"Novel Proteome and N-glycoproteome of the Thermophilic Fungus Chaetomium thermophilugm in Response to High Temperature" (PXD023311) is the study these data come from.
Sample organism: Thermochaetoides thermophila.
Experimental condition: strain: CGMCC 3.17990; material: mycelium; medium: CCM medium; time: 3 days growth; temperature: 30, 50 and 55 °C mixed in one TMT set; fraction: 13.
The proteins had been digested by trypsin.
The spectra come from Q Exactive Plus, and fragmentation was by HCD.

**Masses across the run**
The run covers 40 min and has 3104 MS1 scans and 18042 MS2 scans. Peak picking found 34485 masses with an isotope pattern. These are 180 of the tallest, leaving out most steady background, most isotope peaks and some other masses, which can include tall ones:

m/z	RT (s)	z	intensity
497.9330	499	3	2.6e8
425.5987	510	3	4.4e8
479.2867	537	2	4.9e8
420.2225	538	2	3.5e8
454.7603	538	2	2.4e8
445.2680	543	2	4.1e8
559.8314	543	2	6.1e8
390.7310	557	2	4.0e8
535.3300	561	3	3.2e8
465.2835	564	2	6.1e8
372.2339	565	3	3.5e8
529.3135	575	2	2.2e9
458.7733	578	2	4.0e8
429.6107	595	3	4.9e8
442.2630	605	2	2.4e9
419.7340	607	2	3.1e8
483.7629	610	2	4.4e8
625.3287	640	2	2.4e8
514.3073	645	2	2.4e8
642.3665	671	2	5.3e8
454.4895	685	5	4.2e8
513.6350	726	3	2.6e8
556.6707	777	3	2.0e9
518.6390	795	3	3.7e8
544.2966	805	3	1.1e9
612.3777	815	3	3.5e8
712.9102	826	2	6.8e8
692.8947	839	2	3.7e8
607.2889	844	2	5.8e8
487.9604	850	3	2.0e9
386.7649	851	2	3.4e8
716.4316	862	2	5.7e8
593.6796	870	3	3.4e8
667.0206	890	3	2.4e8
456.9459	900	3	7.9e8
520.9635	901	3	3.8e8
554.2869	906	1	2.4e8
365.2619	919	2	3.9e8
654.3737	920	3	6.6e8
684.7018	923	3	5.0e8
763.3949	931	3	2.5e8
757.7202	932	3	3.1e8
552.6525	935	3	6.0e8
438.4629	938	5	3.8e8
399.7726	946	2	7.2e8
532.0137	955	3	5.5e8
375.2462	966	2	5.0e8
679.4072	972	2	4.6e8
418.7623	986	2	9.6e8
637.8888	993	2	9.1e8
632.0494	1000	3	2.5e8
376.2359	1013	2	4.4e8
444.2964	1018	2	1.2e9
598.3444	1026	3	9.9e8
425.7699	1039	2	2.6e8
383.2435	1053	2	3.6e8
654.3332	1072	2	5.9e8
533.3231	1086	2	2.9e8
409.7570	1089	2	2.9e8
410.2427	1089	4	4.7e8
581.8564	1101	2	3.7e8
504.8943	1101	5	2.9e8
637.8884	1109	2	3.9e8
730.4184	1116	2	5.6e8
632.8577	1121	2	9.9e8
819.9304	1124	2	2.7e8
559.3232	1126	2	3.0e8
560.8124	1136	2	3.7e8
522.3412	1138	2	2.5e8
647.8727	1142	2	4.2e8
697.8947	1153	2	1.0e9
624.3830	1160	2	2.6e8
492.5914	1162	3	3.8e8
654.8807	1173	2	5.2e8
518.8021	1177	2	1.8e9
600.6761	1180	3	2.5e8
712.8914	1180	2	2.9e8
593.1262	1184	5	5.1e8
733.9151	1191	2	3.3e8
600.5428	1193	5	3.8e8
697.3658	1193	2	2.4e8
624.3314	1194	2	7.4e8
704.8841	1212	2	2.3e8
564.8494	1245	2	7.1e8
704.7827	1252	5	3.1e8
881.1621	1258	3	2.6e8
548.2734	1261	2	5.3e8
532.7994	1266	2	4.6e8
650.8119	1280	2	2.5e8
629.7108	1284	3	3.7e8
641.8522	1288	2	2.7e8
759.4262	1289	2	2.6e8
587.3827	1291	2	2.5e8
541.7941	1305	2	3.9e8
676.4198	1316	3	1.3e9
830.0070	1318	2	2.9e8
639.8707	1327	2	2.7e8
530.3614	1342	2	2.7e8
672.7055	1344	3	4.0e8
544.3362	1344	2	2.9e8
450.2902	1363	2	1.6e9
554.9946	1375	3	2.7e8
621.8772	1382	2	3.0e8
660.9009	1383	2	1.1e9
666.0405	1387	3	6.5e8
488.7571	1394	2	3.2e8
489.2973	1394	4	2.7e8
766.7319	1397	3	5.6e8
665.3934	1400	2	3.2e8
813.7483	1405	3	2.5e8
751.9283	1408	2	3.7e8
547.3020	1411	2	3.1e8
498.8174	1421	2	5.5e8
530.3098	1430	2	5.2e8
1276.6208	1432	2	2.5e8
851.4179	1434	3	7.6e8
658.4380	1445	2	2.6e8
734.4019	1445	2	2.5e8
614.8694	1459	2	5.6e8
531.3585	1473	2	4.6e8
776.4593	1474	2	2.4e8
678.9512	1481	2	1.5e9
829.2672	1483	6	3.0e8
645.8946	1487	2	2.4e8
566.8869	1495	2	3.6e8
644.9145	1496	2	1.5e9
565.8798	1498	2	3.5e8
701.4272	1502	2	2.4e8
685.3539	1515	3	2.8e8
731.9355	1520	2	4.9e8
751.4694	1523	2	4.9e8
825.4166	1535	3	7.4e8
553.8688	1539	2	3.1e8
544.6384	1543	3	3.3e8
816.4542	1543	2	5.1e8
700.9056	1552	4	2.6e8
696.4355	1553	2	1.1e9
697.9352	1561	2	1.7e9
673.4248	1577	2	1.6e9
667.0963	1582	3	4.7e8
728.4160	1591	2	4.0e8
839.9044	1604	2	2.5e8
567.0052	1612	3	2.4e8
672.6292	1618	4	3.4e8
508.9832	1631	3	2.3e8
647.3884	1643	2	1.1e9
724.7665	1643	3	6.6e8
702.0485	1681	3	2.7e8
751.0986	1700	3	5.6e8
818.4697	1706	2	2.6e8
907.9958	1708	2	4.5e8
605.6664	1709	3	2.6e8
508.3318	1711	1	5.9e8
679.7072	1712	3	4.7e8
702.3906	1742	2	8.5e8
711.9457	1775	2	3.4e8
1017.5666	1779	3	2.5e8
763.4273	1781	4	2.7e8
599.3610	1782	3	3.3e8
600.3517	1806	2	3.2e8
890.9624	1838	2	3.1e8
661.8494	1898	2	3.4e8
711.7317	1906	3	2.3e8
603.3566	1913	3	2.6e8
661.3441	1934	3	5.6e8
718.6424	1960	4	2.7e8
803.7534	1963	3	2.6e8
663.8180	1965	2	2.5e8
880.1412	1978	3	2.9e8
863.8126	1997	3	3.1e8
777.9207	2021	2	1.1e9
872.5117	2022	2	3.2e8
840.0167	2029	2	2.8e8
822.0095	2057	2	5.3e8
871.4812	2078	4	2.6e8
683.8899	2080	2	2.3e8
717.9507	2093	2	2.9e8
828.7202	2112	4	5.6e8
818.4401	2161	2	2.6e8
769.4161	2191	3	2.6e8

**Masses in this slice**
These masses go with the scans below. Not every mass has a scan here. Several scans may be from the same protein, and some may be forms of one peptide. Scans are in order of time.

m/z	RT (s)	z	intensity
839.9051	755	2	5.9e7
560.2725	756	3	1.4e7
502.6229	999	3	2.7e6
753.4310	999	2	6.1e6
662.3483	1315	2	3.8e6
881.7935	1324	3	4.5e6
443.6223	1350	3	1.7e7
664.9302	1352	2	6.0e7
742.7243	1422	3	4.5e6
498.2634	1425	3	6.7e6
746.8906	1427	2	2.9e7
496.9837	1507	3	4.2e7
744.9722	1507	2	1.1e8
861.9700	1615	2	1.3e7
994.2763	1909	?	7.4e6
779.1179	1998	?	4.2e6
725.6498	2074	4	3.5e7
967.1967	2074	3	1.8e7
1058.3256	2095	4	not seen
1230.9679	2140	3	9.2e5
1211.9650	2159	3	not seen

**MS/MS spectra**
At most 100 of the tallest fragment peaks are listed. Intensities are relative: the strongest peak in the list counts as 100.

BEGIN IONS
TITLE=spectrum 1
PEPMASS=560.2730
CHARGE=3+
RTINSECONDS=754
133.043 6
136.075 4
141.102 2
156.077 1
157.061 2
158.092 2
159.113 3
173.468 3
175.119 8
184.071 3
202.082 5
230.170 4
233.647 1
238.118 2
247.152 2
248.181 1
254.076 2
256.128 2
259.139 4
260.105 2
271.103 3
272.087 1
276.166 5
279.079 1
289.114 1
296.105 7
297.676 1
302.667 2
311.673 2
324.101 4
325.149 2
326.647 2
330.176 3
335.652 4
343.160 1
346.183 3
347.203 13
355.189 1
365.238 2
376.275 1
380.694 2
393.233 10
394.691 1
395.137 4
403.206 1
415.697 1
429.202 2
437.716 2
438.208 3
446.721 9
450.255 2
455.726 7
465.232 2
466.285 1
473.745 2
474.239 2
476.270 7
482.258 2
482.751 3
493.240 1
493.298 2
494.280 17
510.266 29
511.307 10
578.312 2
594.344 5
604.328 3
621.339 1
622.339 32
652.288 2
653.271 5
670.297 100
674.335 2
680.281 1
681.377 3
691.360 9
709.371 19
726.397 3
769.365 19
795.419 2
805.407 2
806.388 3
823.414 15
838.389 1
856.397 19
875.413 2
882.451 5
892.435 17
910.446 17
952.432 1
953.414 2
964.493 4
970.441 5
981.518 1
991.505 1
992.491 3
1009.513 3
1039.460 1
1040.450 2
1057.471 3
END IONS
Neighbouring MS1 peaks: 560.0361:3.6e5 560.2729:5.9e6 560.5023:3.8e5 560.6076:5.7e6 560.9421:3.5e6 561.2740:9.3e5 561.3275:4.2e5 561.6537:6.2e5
Peak labels:
y1 +R 175.119
y2 +T 276.166
y3 +A 347.203
y4 +Y 510.266
y5 +C[Carbamidomethyl] 670.297
y5(2+) 335.652
y6 +V 769.365
y7 +S 856.397
y8 +N 970.441
y9 +S 1057.471
b1 +[TMT6plex]-Y 393.233
b2 +T 494.280
b3 +Q 622.339
b4 +S 709.371
b5 +N 823.414
b6 +S 910.446
b7 +V 1009.513
y1-NH3 158.092
y2-NH3 259.139
y3-NH3 330.176
y4-NH3 493.240
y5-H2O 652.288
y5-NH3 653.271
y5-H2O(2+) 326.647
y7-H2O 838.389
y8-H2O 952.432
y8-NH3 953.414
y9-H2O 1039.460
y9-NH3 1040.450
b2-H2O 476.270
b3-H2O 604.328
b4-H2O 691.360
b5-H2O 805.407
b5-NH3 806.388
b6-H2O 892.435
b7-H2O 991.505
b7-NH3 992.491
a1 365.238
a2 466.285
a3 594.344
a4 681.377
a5 795.419
a6 882.451
a7 981.518
internal-SN-H2O 184.071
internal-SN 202.082
internal-VC[Carbamidomethyl] 260.105
internal-SNS-H2O 271.103
internal-SNS 289.114
internal-C[Carbamidomethyl]Y-CO 296.105
internal-C[Carbamidomethyl]Y 324.101
internal-C[Carbamidomethyl]YA 395.137
Imm-C(cam) 133.043
Imm-Y 136.075
whole tag 230.170
Ranking:
  [TMT6plex]-YTQSNSVC[Carbamidomethyl]YATR (prob. 99%)

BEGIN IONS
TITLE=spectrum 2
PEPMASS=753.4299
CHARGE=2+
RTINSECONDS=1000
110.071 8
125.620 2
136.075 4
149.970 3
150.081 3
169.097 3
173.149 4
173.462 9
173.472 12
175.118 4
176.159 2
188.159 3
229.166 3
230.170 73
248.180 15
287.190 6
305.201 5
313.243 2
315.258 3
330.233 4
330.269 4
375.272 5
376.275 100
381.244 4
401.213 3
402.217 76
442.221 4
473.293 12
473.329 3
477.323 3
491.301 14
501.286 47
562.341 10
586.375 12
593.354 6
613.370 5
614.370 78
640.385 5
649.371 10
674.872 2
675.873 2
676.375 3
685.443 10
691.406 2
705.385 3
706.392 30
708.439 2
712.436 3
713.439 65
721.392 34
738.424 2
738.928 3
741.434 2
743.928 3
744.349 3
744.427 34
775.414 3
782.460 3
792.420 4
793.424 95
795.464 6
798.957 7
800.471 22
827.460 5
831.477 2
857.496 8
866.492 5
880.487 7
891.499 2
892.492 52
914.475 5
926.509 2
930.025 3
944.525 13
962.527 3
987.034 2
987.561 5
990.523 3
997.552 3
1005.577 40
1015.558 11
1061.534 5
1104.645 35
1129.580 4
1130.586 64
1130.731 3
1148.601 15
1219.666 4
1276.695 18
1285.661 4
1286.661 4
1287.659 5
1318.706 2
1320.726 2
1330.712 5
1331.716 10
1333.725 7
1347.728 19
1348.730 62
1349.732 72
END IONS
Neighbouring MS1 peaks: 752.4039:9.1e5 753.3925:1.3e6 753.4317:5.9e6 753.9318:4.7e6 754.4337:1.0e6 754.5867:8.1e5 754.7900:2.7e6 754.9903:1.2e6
Peak labels:
y1 +K[TMT6plex] 376.275
y2 +D 491.301
y3 +A 562.341
y4 +S 649.371
y5 +G 706.392
y6 +S 793.424
y7 +V 892.492
y8 +L 1005.577
y9 +V 1104.645
y10 +D 1219.666
b1 +[TMT6plex]-G 287.190
b2 +D 402.217
b3 +V 501.286
b4 +L 614.370
b5 +V 713.439
b6 +S 800.471
b7 +G 857.496
b8 +S 944.525
b9 +A 1015.558
b10 +D 1130.586
y6-H2O 775.414
y8-H2O 987.561
b6-H2O 782.460
b8-H2O 926.509
b9-H2O 997.552
a3 473.293
a4 586.375
a5 685.443
precursor-H2O(2+) 744.427
whole tag 230.170
Ranking:
  [TMT6plex]-GDVLVSGSADK[TMT6plex] (prob. 99%)

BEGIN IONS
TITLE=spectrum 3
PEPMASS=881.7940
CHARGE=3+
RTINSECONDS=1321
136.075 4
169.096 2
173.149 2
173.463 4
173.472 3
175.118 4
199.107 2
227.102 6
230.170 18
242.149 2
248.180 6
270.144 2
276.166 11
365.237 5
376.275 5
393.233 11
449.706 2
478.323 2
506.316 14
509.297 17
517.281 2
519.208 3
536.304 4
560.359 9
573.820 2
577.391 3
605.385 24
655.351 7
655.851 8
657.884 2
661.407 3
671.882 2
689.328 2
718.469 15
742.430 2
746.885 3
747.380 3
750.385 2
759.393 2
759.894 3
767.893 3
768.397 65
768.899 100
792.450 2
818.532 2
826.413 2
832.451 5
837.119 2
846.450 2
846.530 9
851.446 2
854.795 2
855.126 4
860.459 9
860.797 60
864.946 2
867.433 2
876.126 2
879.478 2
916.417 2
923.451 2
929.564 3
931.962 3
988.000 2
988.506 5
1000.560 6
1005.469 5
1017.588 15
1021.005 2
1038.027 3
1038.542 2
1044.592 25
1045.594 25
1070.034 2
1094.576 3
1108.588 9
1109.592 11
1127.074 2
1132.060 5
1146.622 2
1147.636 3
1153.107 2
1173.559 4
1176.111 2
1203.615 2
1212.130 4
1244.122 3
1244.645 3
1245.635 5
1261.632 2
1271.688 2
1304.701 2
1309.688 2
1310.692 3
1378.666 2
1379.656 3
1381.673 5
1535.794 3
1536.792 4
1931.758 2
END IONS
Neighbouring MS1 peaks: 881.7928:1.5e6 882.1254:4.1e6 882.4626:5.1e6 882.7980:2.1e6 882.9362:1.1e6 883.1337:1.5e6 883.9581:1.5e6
Peak labels:
y1 +R 175.118
y2 +T 276.166
y7 1017.588
y7(2+) 509.297
y8 +E 1146.622
y8(2+) 573.820
y9 +Y 1309.688
y9(2+) 655.351
y11 +PE 1535.794
y11(2+) 768.397
b1 +[TMT6plex]-Y 393.233
b2 +L 506.316
b3 +V 605.385
b4 +L 718.469
b5 +Q 846.530
b7 +M[Oxidation]D 1108.588
y7-NH3 1000.560
y11-H2O(2+) 759.393
b6-CH4SO 929.564
b7-CH4SO 1044.592
a1 365.237
a2 478.323
a3 577.391
a5 818.532
precursor-CH4SO(3+) 860.459
precursor-NH3(3+) 876.126
internal-PEYE 519.208
internal-PGK[TMT6plex]TE 742.430
Imm-Y 136.075
whole tag 230.170
y9(2+)+i 655.851
y11-H2O(2+)+i 759.894
y11(2+)+i 768.899
b7-CH4SO+i 1045.594
b7+i 1109.592
y9+i 1310.692
y11+i 1536.792
Ranking:
  [TMT6plex]-YLVLQM[Oxidation]DPEYEPGK[TMT6plex]TETR (prob. 99%)

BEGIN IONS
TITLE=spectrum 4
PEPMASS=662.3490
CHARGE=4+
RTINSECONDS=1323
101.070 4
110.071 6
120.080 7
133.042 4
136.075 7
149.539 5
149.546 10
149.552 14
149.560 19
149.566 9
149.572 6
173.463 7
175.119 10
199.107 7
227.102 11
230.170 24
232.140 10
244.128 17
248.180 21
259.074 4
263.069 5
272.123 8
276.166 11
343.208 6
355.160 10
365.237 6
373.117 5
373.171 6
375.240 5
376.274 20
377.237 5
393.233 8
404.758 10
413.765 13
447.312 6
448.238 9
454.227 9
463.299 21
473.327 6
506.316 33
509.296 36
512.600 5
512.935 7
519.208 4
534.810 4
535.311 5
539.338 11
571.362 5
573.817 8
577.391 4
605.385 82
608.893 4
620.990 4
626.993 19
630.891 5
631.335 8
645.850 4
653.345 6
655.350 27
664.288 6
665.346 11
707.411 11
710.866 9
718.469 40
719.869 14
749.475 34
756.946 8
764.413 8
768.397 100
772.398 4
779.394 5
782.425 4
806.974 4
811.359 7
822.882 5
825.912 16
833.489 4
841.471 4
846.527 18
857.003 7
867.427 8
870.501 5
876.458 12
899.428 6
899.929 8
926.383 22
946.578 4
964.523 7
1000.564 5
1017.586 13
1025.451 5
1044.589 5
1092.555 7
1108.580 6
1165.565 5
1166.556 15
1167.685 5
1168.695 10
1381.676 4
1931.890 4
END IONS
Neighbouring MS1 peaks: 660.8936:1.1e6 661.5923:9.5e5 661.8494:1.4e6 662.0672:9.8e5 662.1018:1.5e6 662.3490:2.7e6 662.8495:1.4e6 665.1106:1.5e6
Peak labels:
y1 +R 175.119
y2 +T 276.166
y7 1017.586
y7(2+) 509.296
y8(2+) +E 573.817
y9(2+) +Y 655.350
y10(2+) +E 719.869
y11(2+) +P 768.397
y11(3+) 512.600
y12(2+) +D 825.912
y13(2+) +M[Oxidation] 899.428
b1 +[TMT6plex]-Y 393.233
b2 +L 506.316
b3 +V 605.385
b4 +L 718.469
b5 +Q 846.527
b7 +M[Oxidation]D 1108.580
y7-NH3 1000.564
y10-H2O(2+) 710.866
y13-CH4SO(2+) 867.427
b7-CH4SO 1044.589
a1 365.237
a3 577.391
internal-PE-CO 199.107
internal-PE 227.102
internal-M[Oxidation]D 263.069
internal-PEYE 519.208
Imm-Q 101.070
Imm-Y 136.075
whole tag 230.170
y11(3+)+i 512.935
y13(2+)+i 899.929
Ranking:
  [TMT6plex]-YLVLQM[Oxidation]DPEYEPGK[TMT6plex]TETR picked at isotope +3 (prob. 99%)

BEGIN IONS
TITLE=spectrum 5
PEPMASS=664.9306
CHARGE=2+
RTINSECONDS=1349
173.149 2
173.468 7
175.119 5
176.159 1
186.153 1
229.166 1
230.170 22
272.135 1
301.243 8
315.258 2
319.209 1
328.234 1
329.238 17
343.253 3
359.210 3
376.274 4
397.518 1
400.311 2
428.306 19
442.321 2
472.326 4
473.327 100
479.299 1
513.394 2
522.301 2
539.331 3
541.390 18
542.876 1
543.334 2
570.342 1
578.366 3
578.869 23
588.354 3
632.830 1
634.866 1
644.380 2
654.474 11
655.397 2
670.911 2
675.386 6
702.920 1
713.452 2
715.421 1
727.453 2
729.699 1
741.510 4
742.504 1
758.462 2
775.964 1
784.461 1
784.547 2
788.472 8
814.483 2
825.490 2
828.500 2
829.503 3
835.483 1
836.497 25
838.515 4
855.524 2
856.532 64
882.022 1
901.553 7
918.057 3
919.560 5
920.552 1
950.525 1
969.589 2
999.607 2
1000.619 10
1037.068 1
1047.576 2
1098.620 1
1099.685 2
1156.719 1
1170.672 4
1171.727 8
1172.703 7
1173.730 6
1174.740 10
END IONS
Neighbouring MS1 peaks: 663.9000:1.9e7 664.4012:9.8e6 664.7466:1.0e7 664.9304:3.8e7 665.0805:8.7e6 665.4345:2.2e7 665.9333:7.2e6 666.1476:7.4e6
Peak labels:
y1 +K[TMT6plex] 376.274
y2 +P 473.327
y3 +D 588.354
y4 +S 675.386
y5 +L 788.472
y6 +I 901.553
y7 +V 1000.619
b1 +[TMT6plex]-V 329.238
b2 +V 428.306
b3 +I 541.390
b4 +L 654.474
b5 +S 741.510
b6 +D 856.532
y3-H2O 570.342
b6-H2O 838.515
a1 301.243
a2 400.311
a3 513.394
whole tag 230.170
Ranking:
  [TMT6plex]-VVILSDPK[TMT6plex] (prob. 99%)
Apparently also in the isolation window: [TMT6plex]-ELATIAPLGGR (2+, m/z 663.90): y1 175.119, b3 543.334, b4 644.380, y8 784.461, b6 828.500

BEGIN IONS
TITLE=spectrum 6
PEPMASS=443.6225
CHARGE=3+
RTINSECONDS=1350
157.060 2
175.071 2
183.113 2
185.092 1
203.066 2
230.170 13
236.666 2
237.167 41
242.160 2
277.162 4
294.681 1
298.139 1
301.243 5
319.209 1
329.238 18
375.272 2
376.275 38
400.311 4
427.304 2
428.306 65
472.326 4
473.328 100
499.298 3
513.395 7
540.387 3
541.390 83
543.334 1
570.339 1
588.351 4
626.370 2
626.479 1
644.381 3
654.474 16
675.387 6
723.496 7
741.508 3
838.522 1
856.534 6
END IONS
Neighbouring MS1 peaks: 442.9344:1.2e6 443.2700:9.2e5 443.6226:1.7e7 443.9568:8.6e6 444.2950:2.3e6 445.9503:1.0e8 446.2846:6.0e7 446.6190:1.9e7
Same neutral mass as scan 5, at another charge and at about the same time. The peaks in common include that scan's b3, b4, b5, b6, y1, y2, y3 and y4.
Peak labels:
y1 +K[TMT6plex] 376.275
y2 +P 473.328
y2(2+) 237.167
y3 +D 588.351
y3(2+) 294.681
y4 +S 675.387
b1 +[TMT6plex]-V 329.238
b2 +V 428.306
b3 +I 541.390
b4 +L 654.474
b5 +S 741.508
b6 +D 856.534
y3-H2O 570.339
b5-H2O 723.496
b6-H2O 838.522
a1 301.243
a2 400.311
a3 513.395
a4 626.479
internal-SD-CO 175.071
internal-SD 203.066
whole tag 230.170
Ranking:
  [TMT6plex]-VVILSDPK[TMT6plex] (prob. 99%)

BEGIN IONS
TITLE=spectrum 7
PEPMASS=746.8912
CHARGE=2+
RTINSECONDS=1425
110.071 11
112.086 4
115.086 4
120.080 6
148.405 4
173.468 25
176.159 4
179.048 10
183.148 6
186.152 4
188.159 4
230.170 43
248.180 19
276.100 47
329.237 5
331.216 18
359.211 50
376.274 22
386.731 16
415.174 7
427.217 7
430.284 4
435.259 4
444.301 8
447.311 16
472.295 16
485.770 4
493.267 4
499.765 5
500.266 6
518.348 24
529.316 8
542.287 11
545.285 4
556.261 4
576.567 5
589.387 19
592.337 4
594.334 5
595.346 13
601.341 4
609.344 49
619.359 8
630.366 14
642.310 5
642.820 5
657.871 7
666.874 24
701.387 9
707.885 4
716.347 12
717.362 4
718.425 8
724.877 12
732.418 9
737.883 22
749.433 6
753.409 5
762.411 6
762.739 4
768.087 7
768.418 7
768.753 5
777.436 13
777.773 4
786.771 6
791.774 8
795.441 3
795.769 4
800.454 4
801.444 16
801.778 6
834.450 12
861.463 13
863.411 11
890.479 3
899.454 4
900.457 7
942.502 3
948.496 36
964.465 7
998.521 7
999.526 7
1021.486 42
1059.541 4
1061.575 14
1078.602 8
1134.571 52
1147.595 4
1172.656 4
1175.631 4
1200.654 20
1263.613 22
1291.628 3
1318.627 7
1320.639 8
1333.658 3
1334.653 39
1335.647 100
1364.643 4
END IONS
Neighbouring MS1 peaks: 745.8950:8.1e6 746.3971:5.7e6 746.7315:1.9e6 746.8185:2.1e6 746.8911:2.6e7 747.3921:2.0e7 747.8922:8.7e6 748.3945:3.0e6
Peak labels:
y1 +C[Carbamidomethyl] 179.048
y2 +P 276.100
y4 +LR 545.285
y6 +GN 716.347
y7 +F 863.411
y8 +T 964.465
y9 +G 1021.486
y10 +L 1134.571
b1 +[TMT6plex]-E 359.211
b2 +L 472.295
b3 +G 529.316
b4 +T 630.366
b5 +F 777.436
b6 +G 834.450
b7 +N 948.496
b8 +L 1061.575
b9(2+) +R 609.344
b10(2+) +P 657.871
y3-NH3 415.174
b9-NH3 1200.654
a1 331.216
a2 444.301
a5 749.433
precursor-H2O(2+) 737.883
Imm-R-NH3 112.086
Imm-F 120.080
whole tag 230.170
Ranking:
  [TMT6plex]-ELGTFGNLRPC[Carbamidomethyl] (prob. 99%)

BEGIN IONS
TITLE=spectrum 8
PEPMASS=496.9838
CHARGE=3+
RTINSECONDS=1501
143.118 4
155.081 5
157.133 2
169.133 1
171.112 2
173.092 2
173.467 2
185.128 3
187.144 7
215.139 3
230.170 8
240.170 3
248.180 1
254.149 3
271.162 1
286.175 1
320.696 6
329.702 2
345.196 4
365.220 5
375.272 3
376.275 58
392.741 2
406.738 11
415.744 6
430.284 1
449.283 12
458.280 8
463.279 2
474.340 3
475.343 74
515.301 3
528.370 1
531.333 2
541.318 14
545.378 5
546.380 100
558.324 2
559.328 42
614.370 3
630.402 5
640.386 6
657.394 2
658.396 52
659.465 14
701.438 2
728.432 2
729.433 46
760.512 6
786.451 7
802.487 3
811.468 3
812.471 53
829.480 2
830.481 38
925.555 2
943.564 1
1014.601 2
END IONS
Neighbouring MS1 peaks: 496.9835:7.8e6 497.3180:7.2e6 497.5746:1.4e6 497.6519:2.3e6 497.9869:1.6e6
Peak labels:
y1 +K[TMT6plex] 376.275
y2 +V 475.343
y3 +A 546.380
y4 +I 659.465
y5 +T 760.512
b1 +[TMT6plex]-D 345.196
b2 +L 458.280
b3 +T 559.328
b4 +V 658.396
b5 +A 729.433
b6 +T 830.481
b7 +I 943.564
b8 +A 1014.601
y3-H2O 528.370
b3-H2O 541.318
b4-H2O 640.386
b6-H2O 812.471
b7-H2O 925.555
a2 430.284
a3 531.333
a4 630.402
a5 701.438
a6 802.487
internal-VA-CO 143.118
internal-AT-H2O 155.081
internal-IA-CO 157.133
internal-VA 171.112
internal-AT 173.092
internal-IA 185.128
internal-LT-CO 187.144
internal-LT 215.139
internal-ATI 286.175
whole tag 230.170
Ranking:
  [TMT6plex]-DLTVATIAVK[TMT6plex] (prob. 99%)

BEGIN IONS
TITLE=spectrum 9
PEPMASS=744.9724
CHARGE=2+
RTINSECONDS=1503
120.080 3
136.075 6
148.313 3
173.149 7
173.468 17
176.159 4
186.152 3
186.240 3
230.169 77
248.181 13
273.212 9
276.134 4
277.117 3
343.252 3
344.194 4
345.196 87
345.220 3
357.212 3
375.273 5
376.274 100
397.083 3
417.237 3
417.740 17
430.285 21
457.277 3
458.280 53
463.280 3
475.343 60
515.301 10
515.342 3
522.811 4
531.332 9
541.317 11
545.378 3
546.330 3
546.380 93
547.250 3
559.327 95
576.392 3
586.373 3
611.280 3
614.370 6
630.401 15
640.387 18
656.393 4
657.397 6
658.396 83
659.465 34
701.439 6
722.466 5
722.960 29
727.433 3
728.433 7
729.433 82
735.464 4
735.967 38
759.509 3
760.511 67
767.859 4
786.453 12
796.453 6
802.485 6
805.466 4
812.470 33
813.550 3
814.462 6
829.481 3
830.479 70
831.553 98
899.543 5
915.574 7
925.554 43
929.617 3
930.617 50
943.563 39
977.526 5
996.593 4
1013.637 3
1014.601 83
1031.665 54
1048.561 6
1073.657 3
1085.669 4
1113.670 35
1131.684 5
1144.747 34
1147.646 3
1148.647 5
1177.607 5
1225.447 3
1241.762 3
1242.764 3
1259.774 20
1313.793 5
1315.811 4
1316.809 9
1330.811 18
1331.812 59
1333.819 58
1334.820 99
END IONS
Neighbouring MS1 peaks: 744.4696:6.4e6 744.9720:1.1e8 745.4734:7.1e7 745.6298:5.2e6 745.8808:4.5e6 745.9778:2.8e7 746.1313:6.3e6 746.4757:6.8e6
The same neutral mass as scan 8, in a different charge state and at about the same time. Recurring here: scan 8's b6, b7, b8, y1, y2, y3, y4 and y5.
Peak labels:
y1 +K[TMT6plex] 376.274
y2 +V 475.343
y3 +A 546.380
y4 +I 659.465
y5 +T 760.511
y6 +A 831.553
y7 +V 930.617
y8 +T 1031.665
y9 +L 1144.747
b1 +[TMT6plex]-D 345.196
b2 +L 458.280
b3 +T 559.327
b4 +V 658.396
b5 +A 729.433
b6 +T 830.479
b7 +I 943.563
b8 +A 1014.601
b9 +V 1113.670
b3-H2O 541.317
b4-H2O 640.387
b6-H2O 812.470
b7-H2O 925.554
b8-H2O 996.593
a2 430.285
a3 531.332
a4 630.401
a5 701.439
a6 802.485
a7 915.574
a9 1085.669
precursor-H2O(2+) 735.967
internal-ATIA 357.212
whole tag 230.169
Ranking:
  [TMT6plex]-DLTVATIAVK[TMT6plex] (prob. 99%)

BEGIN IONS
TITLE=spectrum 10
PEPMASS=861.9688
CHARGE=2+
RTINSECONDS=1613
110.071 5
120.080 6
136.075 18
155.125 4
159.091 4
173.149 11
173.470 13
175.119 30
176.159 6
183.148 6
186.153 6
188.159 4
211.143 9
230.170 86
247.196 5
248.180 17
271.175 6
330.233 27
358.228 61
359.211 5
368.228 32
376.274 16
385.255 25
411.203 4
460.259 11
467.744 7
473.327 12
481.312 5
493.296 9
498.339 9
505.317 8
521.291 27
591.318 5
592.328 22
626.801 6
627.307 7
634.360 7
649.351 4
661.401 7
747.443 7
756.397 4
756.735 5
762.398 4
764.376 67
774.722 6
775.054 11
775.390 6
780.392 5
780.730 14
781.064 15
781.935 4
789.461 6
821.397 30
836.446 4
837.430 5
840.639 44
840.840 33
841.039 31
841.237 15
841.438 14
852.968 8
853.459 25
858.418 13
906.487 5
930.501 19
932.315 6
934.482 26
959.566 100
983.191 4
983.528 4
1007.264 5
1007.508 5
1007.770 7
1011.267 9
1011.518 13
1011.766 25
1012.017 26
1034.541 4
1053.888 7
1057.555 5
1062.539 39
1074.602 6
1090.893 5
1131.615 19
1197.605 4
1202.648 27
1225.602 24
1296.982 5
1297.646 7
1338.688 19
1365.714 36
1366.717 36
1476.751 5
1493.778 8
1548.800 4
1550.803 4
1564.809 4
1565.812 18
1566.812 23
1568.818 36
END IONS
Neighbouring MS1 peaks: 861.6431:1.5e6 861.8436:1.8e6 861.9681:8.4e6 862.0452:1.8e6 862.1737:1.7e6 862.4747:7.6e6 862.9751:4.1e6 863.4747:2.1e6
Peak labels:
y1 +R 175.119
y3 +PL 385.255
y4 +L 498.339
y5 +Y 661.401
y6 +Q 789.461
y8 +GL 959.566
y9 +D 1074.602
y10 +G 1131.615
y11 +A 1202.648
y12 +Y 1365.714
b1 +[TMT6plex]-Q 358.228
b2 +Y 521.291
b3 +A 592.328
b4 +G 649.351
b5 +D 764.376
b6 +G 821.397
b7 +L 934.482
b8 +Q 1062.539
b9 +Y 1225.602
b10 +L 1338.688
y2-NH3 271.175
y3-NH3 368.228
y4-NH3 481.312
a1 330.233
a2 493.296
a7 906.487
a8 1034.541
a9 1197.605
precursor-H2O(2+) 852.968
precursor-NH3(2+) 853.459
internal-LP-CO 183.148
internal-LP 211.143
Imm-Y 136.075
whole tag 230.170
y12+i 1366.717
Ranking:
  [TMT6plex]-QYAGDGLQYLPLR (prob. 99%)

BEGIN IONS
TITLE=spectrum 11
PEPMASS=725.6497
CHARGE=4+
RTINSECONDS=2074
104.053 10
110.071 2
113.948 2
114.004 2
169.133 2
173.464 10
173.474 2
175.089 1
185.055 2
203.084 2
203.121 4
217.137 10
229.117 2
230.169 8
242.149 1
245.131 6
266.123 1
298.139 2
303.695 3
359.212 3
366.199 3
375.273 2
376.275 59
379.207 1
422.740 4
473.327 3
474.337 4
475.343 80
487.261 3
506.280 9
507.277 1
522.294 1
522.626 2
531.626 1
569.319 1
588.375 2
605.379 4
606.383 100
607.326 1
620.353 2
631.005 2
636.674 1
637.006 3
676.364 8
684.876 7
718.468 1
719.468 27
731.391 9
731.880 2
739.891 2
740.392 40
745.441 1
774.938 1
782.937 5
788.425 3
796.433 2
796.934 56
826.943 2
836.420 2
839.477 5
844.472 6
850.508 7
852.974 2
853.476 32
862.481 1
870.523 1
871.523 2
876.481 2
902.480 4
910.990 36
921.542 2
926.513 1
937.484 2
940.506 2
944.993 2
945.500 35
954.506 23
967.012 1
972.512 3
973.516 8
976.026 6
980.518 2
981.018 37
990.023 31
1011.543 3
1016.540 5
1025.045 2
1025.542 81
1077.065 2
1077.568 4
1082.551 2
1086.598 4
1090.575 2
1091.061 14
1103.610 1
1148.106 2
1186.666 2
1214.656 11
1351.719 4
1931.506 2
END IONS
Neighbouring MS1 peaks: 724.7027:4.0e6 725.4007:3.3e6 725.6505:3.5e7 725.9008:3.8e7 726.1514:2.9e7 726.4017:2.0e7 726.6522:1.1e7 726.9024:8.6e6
Peak labels:
y1 +K[TMT6plex] 376.275
y2 +V 475.343
y3 +M 606.383
y3(2+) 303.695
y4 +I 719.468
y5 +M 850.508
y6 +A 921.542
y12(2+) 774.938
b1 +[TMT6plex]-E 359.212
b2 +F 506.280
b4 +PQ 731.391
b5 +L 844.472
b6 +E 973.516
b7 +L 1086.598
b8 +Q 1214.656
b9 +H 1351.719
b9(2+) 676.364
b10(2+) +Q 740.392
b11(2+) +L 796.934
b12(2+) +I 853.476
b13(2+) +D 910.990
b14(2+) +S 954.506
b15(2+) +A 990.023
b16(2+) +A 1025.542
b17(2+) +M 1091.061
y3-H2O 588.375
b10-NH3(2+) 731.880
b11-NH3(2+) 788.425
b13-NH3(2+) 902.480
b14-H2O(2+) 945.500
b15-H2O(2+) 981.018
b16-H2O(2+) 1016.540
b17-NH3(2+) 1082.551
a8 1186.666
internal-AM-CO 175.089
internal-AM 203.084
internal-MI-CO 217.137
internal-ID 229.117
internal-QL 242.149
internal-MI 245.131
internal-QH 266.123
internal-LQH 379.207
Imm-M 104.053
Imm-H 110.071
whole tag 230.169
Ranking:
  [TMT6plex]-EFPQLELQHQLIDSAAMIMVK[TMT6plex] (prob. 99%)

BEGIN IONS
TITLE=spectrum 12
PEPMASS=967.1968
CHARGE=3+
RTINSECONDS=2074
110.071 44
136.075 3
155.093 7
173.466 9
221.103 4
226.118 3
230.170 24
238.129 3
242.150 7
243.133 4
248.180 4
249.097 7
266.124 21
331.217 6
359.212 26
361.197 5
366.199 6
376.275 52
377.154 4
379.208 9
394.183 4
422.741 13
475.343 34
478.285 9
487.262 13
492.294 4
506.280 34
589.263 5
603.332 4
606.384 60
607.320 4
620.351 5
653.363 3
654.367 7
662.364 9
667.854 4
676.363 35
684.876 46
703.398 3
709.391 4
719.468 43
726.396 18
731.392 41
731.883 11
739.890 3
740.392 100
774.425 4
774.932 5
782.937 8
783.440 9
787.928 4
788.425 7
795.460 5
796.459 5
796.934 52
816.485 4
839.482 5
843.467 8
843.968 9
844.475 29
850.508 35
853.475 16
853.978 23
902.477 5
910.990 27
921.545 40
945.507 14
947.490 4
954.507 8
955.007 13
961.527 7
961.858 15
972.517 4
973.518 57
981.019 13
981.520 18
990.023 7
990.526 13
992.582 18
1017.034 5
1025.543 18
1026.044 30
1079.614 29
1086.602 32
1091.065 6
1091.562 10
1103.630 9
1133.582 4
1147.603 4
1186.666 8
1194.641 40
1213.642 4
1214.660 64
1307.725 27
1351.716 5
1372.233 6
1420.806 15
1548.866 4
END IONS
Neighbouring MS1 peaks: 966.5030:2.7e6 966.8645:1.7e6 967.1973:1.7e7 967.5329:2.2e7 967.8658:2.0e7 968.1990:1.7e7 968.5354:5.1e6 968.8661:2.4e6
Same neutral mass as scan 11, at another charge and at about the same time. Shared peaks include that scan's b17(2+), y1, y2, y3, y4, y5, y6 and y12(2+).
Peak labels:
y1 +K[TMT6plex] 376.275
y2 +V 475.343
y3 +M 606.384
y4 +I 719.468
y5 +M 850.508
y6 +A 921.545
y7 +A 992.582
y8 +S 1079.614
y9 +D 1194.641
y10 +I 1307.725
y10(2+) 654.367
y11 +L 1420.806
y12 +Q 1548.866
y12(2+) 774.932
y13(2+) +H 843.467
b1 +[TMT6plex]-E 359.212
b2 +F 506.280
b3 +P 603.332
b4 +Q 731.392
b5 +L 844.475
b6 +E 973.518
b7 +L 1086.602
b8 +Q 1214.660
b9 +H 1351.716
b9(2+) 676.363
b10(2+) +Q 740.392
b11(2+) +L 796.934
b12(2+) +I 853.475
b13(2+) +D 910.990
b14(2+) +S 954.507
b15(2+) +A 990.023
b16(2+) +A 1025.543
b17(2+) +M 1091.065
b18(2+) +I 1147.603
b9-NH3(2+) 667.854
b10-NH3(2+) 731.883
b11-H2O(2+) 787.928
b11-NH3(2+) 788.425
b13-NH3(2+) 902.477
b14-H2O(2+) 945.507
b15-H2O(2+) 981.019
b15-NH3(2+) 981.520
b16-NH3(2+) 1017.034
a1 331.217
a2 478.285
a4 703.398
a5 816.485
a8 1186.666
precursor-NH3(3+) 961.527
internal-PQ 226.118
internal-QH-CO 238.129
internal-QL 242.150
internal-LE 243.133
internal-QH 266.124
internal-LQH 379.208
internal-QHQ 394.183
internal-HQLI 492.294
internal-PQLELQ 709.391
Imm-H 110.071
whole tag 230.170
y13(2+)+i 843.968
b12(2+)+i 853.978
b14(2+)+i 955.007
precursor-NH3(3+)+i 961.858
b15(2+)+i 990.526
b16(2+)+i 1026.044
b17(2+)+i 1091.562
Ranking:
  [TMT6plex]-EFPQLELQHQLIDSAAMIMVK[TMT6plex] (prob. 99%)

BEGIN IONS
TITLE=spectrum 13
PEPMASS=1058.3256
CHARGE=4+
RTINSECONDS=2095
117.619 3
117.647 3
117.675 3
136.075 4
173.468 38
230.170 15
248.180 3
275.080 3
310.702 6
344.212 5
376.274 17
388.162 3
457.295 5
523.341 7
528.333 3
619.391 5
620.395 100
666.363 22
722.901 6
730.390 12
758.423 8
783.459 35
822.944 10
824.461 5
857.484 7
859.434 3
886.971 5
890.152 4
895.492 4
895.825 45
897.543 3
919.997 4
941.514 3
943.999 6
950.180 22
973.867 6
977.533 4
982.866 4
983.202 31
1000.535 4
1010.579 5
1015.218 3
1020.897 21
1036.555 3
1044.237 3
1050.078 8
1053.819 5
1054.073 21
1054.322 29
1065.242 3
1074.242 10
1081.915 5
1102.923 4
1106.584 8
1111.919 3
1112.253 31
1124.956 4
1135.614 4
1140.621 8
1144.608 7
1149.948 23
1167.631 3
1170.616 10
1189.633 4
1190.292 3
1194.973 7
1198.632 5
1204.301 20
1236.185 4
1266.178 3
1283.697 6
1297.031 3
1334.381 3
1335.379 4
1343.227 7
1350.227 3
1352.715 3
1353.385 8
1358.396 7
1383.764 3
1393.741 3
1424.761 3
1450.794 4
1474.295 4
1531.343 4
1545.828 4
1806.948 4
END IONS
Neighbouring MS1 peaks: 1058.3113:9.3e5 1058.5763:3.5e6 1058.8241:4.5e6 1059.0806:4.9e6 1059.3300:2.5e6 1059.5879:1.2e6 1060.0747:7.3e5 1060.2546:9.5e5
Peak labels:
y1 +K[TMT6plex] 376.274
y2 +F 523.341
y3 +P 620.395
y3(2+) 310.702
y4 +Y 783.459
y6 +NL 1010.579
y7 +C[Carbamidomethyl] 1170.616
y8 +I 1283.697
y10 +YV 1545.828
y19(2+) 1393.741
y23(3+) 1167.631
b1 +[TMT6plex]-N 344.212
b2 +L 457.295
b3 +A 528.333
b5 +SD 730.390
b6 +E 859.434
b8(2+) +K[TMT6plex]D 666.363
b9(2+) +L 722.901
b10(2+) +A 758.423
b11(2+) +E 822.944
b12(2+) +Q 886.971
b13(2+) +N 943.999
b14(2+) +I 1000.535
b16(2+) +NK[TMT6plex] 1236.185
b16(3+) 824.461
b17(3+) +V 857.484
b18(2+) +D 1343.227
b18(3+) 895.825
b19(2+) +Y 1424.761
b19(3+) 950.180
b20(2+) +V 1474.295
b20(3+) 983.202
b21(3+) +I 1020.897
b22(3+) +C[Carbamidomethyl] 1074.242
b23(3+) +N 1112.253
b24(3+) +L 1149.948
b25(3+) +Y 1204.301
precursor-H2O(4+) 1053.819
precursor-NH3(4+) 1054.073
internal-C[Carbamidomethyl]N 275.080
internal-IC[Carbamidomethyl]N 388.162
Imm-Y 136.075
whole tag 230.170
precursor-NH3(4+)+i 1054.322
Ranking:
  [TMT6plex]-NLASDEK[TMT6plex]DLAEQNINK[TMT6plex]VDYVIC[Carbamidomethyl]NLYPFK[TMT6plex] (prob. 99%)

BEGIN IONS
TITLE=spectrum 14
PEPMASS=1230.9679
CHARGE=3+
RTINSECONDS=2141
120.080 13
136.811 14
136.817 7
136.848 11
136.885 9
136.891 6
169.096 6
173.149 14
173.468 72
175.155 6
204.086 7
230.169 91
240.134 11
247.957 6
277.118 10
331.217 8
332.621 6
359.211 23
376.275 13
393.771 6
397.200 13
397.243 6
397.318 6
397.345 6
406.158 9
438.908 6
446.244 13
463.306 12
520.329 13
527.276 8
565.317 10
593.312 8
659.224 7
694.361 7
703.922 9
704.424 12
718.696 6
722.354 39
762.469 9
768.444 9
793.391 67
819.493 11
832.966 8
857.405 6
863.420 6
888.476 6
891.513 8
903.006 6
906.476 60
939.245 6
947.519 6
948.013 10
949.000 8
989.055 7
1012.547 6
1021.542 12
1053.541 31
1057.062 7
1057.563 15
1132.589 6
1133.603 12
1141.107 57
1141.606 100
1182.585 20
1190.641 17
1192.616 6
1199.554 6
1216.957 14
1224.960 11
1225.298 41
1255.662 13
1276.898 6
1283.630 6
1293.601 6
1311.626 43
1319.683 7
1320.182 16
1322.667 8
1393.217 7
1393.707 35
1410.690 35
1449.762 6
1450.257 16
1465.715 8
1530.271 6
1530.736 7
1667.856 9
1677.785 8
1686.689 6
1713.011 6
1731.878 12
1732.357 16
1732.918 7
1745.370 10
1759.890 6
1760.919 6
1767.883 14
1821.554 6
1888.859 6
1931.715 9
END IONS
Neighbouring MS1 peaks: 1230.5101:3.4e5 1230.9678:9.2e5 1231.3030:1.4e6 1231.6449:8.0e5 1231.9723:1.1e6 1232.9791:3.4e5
Peak labels:
y1 +K[TMT6plex] 376.275
y2 +S 463.306
y4 +WL 762.469
y5 +E 891.513
y8(2+) +E[Carbamidomethyl]K[TMT6plex]T 768.444
y9(2+) +E 832.966
y11(2+) +TE 948.013
y12(2+) +F 1021.542
y13(2+) +A 1057.062
y15(2+) +PA 1141.107
y16(2+) +V 1190.641
y18(2+) +EE 1319.683
y19(2+) +F 1393.217
y20(2+) +L 1449.762
b1 +[TMT6plex]-E 359.211
b2 +S 446.244
b3 +F 593.312
b4 +E 722.354
b5 +A 793.391
b6 +L 906.476
b7 +F 1053.541
b8 +E 1182.585
b9 +E 1311.626
b10 +V 1410.690
y12-H2O(2+) 1012.547
y15-NH3(2+) 1132.589
a1 331.217
a3 565.317
a4 694.361
a9 1283.630
precursor-H2O(3+) 1224.960
precursor-NH3(3+) 1225.298
internal-PA 169.096
internal-PAA 240.134
internal-FE 277.118
internal-FEE 406.158
Imm-F 120.080
whole tag 230.169
y13(2+)+i 1057.563
y15(2+)+i 1141.606
y18(2+)+i 1320.182
y20(2+)+i 1450.257
Ranking:
  [TMT6plex]-ESFEALFEEVPAAFTEEE[Carbamidomethyl]K[TMT6plex]TEWLSK[TMT6plex] (prob. 35%)
  [TMT6plex]-ESFEALFEEVPAAFTEEEK[TMT6plex]TE[Carbamidomethyl]WLSK[TMT6plex] (prob. 20%)
  [TMT6plex]-ESFEALFEEVPAAFTEE[Carbamidomethyl]EK[TMT6plex]TEWLSK[TMT6plex] (prob. 5%)
These differ only in where the modification sits.

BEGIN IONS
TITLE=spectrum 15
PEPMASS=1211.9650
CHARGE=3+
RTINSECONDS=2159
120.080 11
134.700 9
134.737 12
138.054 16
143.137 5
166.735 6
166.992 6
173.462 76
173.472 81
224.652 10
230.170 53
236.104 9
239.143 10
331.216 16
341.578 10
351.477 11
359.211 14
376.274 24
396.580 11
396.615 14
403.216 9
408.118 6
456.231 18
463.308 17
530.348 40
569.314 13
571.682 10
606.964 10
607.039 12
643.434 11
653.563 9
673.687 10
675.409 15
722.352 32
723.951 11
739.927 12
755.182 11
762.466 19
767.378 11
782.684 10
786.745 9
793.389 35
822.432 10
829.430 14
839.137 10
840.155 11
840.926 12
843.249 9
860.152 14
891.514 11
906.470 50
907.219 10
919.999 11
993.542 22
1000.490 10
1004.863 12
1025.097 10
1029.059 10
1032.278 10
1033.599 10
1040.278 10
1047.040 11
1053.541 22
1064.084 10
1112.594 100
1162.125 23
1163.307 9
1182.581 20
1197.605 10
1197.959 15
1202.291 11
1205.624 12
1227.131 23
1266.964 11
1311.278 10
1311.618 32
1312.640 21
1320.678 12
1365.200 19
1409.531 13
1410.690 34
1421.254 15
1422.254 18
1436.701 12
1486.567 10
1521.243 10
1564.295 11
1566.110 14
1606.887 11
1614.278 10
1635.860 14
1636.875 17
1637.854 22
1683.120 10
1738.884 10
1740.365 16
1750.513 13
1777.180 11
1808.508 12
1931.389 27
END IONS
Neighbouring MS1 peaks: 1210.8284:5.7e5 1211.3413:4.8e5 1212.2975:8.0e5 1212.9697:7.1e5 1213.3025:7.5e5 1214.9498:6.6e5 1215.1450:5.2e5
Peak labels:
y1 +K[TMT6plex] 376.274
y2 +S 463.308
y4 +WL 762.466
y5 +E 891.514
y7(2+) +K[TMT6plex]T 675.409
y8(2+) +E 739.927
y15(2+) 1112.594
y16(2+) +V 1162.125
y20(2+) 1421.254
b1 +[TMT6plex]-E 359.211
b4 +SFE 722.352
b5 +A 793.389
b6 +L 906.470
b7 +F 1053.541
b8 +E 1182.581
b9 +E 1311.618
b10 +V 1410.690
b21(2+) 1436.701
b22-NH3(2+) 1521.243
a1 331.216
Imm-F 120.080
whole tag 230.170
Ranking:
  [TMT6plex]-ESFEALFEEVPAAFTEEEK[TMT6plex]TEWLSK[TMT6plex] (prob. 99%)

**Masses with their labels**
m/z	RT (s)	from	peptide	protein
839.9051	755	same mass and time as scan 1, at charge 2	[TMT6plex]-YTQSNSVC[Carbamidomethyl]YATR	Putative bifunctional purine biosynthesis protein (G0SCN7)
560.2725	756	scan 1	[TMT6plex]-YTQSNSVC[Carbamidomethyl]YATR	Putative bifunctional purine biosynthesis protein (G0SCN7)
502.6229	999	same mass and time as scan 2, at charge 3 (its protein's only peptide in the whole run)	[TMT6plex]-GDVLVSGSADK[TMT6plex]	Mitochondrial division protein 1 (G0S6D5) (rests on one peptide)
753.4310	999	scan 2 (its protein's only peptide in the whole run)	[TMT6plex]-GDVLVSGSADK[TMT6plex]	Mitochondrial division protein 1 (G0S6D5) (rests on one peptide)
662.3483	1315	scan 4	[TMT6plex]-YLVLQM[Oxidation]DPEYEPGK[TMT6plex]TETR picked at isotope +3	Putative bifunctional purine biosynthesis protein (G0SCN7)
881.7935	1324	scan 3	[TMT6plex]-YLVLQM[Oxidation]DPEYEPGK[TMT6plex]TETR	Putative bifunctional purine biosynthesis protein (G0SCN7)
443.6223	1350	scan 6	[TMT6plex]-VVILSDPK[TMT6plex]	Putative bifunctional purine biosynthesis protein (G0SCN7)
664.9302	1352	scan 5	[TMT6plex]-VVILSDPK[TMT6plex]	Putative bifunctional purine biosynthesis protein (G0SCN7)
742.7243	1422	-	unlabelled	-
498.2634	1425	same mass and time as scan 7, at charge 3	[TMT6plex]-ELGTFGNLRPC[Carbamidomethyl]	3-isopropylmalate dehydrogenase (G0S522)
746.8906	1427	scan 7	[TMT6plex]-ELGTFGNLRPC[Carbamidomethyl]	3-isopropylmalate dehydrogenase (G0S522)
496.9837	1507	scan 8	[TMT6plex]-DLTVATIAVK[TMT6plex]	Putative bifunctional purine biosynthesis protein (G0SCN7)
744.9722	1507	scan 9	[TMT6plex]-DLTVATIAVK[TMT6plex]	Putative bifunctional purine biosynthesis protein (G0SCN7)
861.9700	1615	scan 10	[TMT6plex]-QYAGDGLQYLPLR	Putative bifunctional purine biosynthesis protein (G0SCN7)
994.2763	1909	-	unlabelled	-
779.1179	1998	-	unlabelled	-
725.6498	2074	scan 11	[TMT6plex]-EFPQLELQHQLIDSAAMIMVK[TMT6plex]	3-isopropylmalate dehydrogenase (G0S522)
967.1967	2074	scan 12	[TMT6plex]-EFPQLELQHQLIDSAAMIMVK[TMT6plex]	3-isopropylmalate dehydrogenase (G0S522)
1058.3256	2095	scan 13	[TMT6plex]-NLASDEK[TMT6plex]DLAEQNINK[TMT6plex]VDYVIC[Carbamidomethyl]NLYPFK[TMT6plex]	Putative bifunctional purine biosynthesis protein (G0SCN7)
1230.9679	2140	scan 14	[TMT6plex]-ESFEALFEEVPAAFTEEE[Carbamidomethyl]K[TMT6plex]TEWLSK[TMT6plex] (only a guess)	Putative bifunctional purine biosynthesis protein (G0SCN7), if the peptide is right
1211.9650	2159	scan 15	[TMT6plex]-ESFEALFEEVPAAFTEEEK[TMT6plex]TEWLSK[TMT6plex]	Putative bifunctional purine biosynthesis protein (G0SCN7)

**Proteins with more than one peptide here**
- Scans 1, 3, 4, 5, 6, 8, 9, 10, 13 and 15: 7 peptides of Putative bifunctional purine biosynthesis protein (CTHT_0057880, G0SCN7, Chaetomium thermophilum). These scans cover residues 80-107, 142-149, 193-205, 361-378, 417-438 and 507-531 of its 593 residues. Scan 14 may belong here too.
- Scans 7, 11 and 12: 2 peptides of 3-isopropylmalate dehydrogenase (CTHT_0023800, G0S522, Chaetomium thermophilum). These scans cover residues 887-897 and 1001-1021 of its 1155 residues.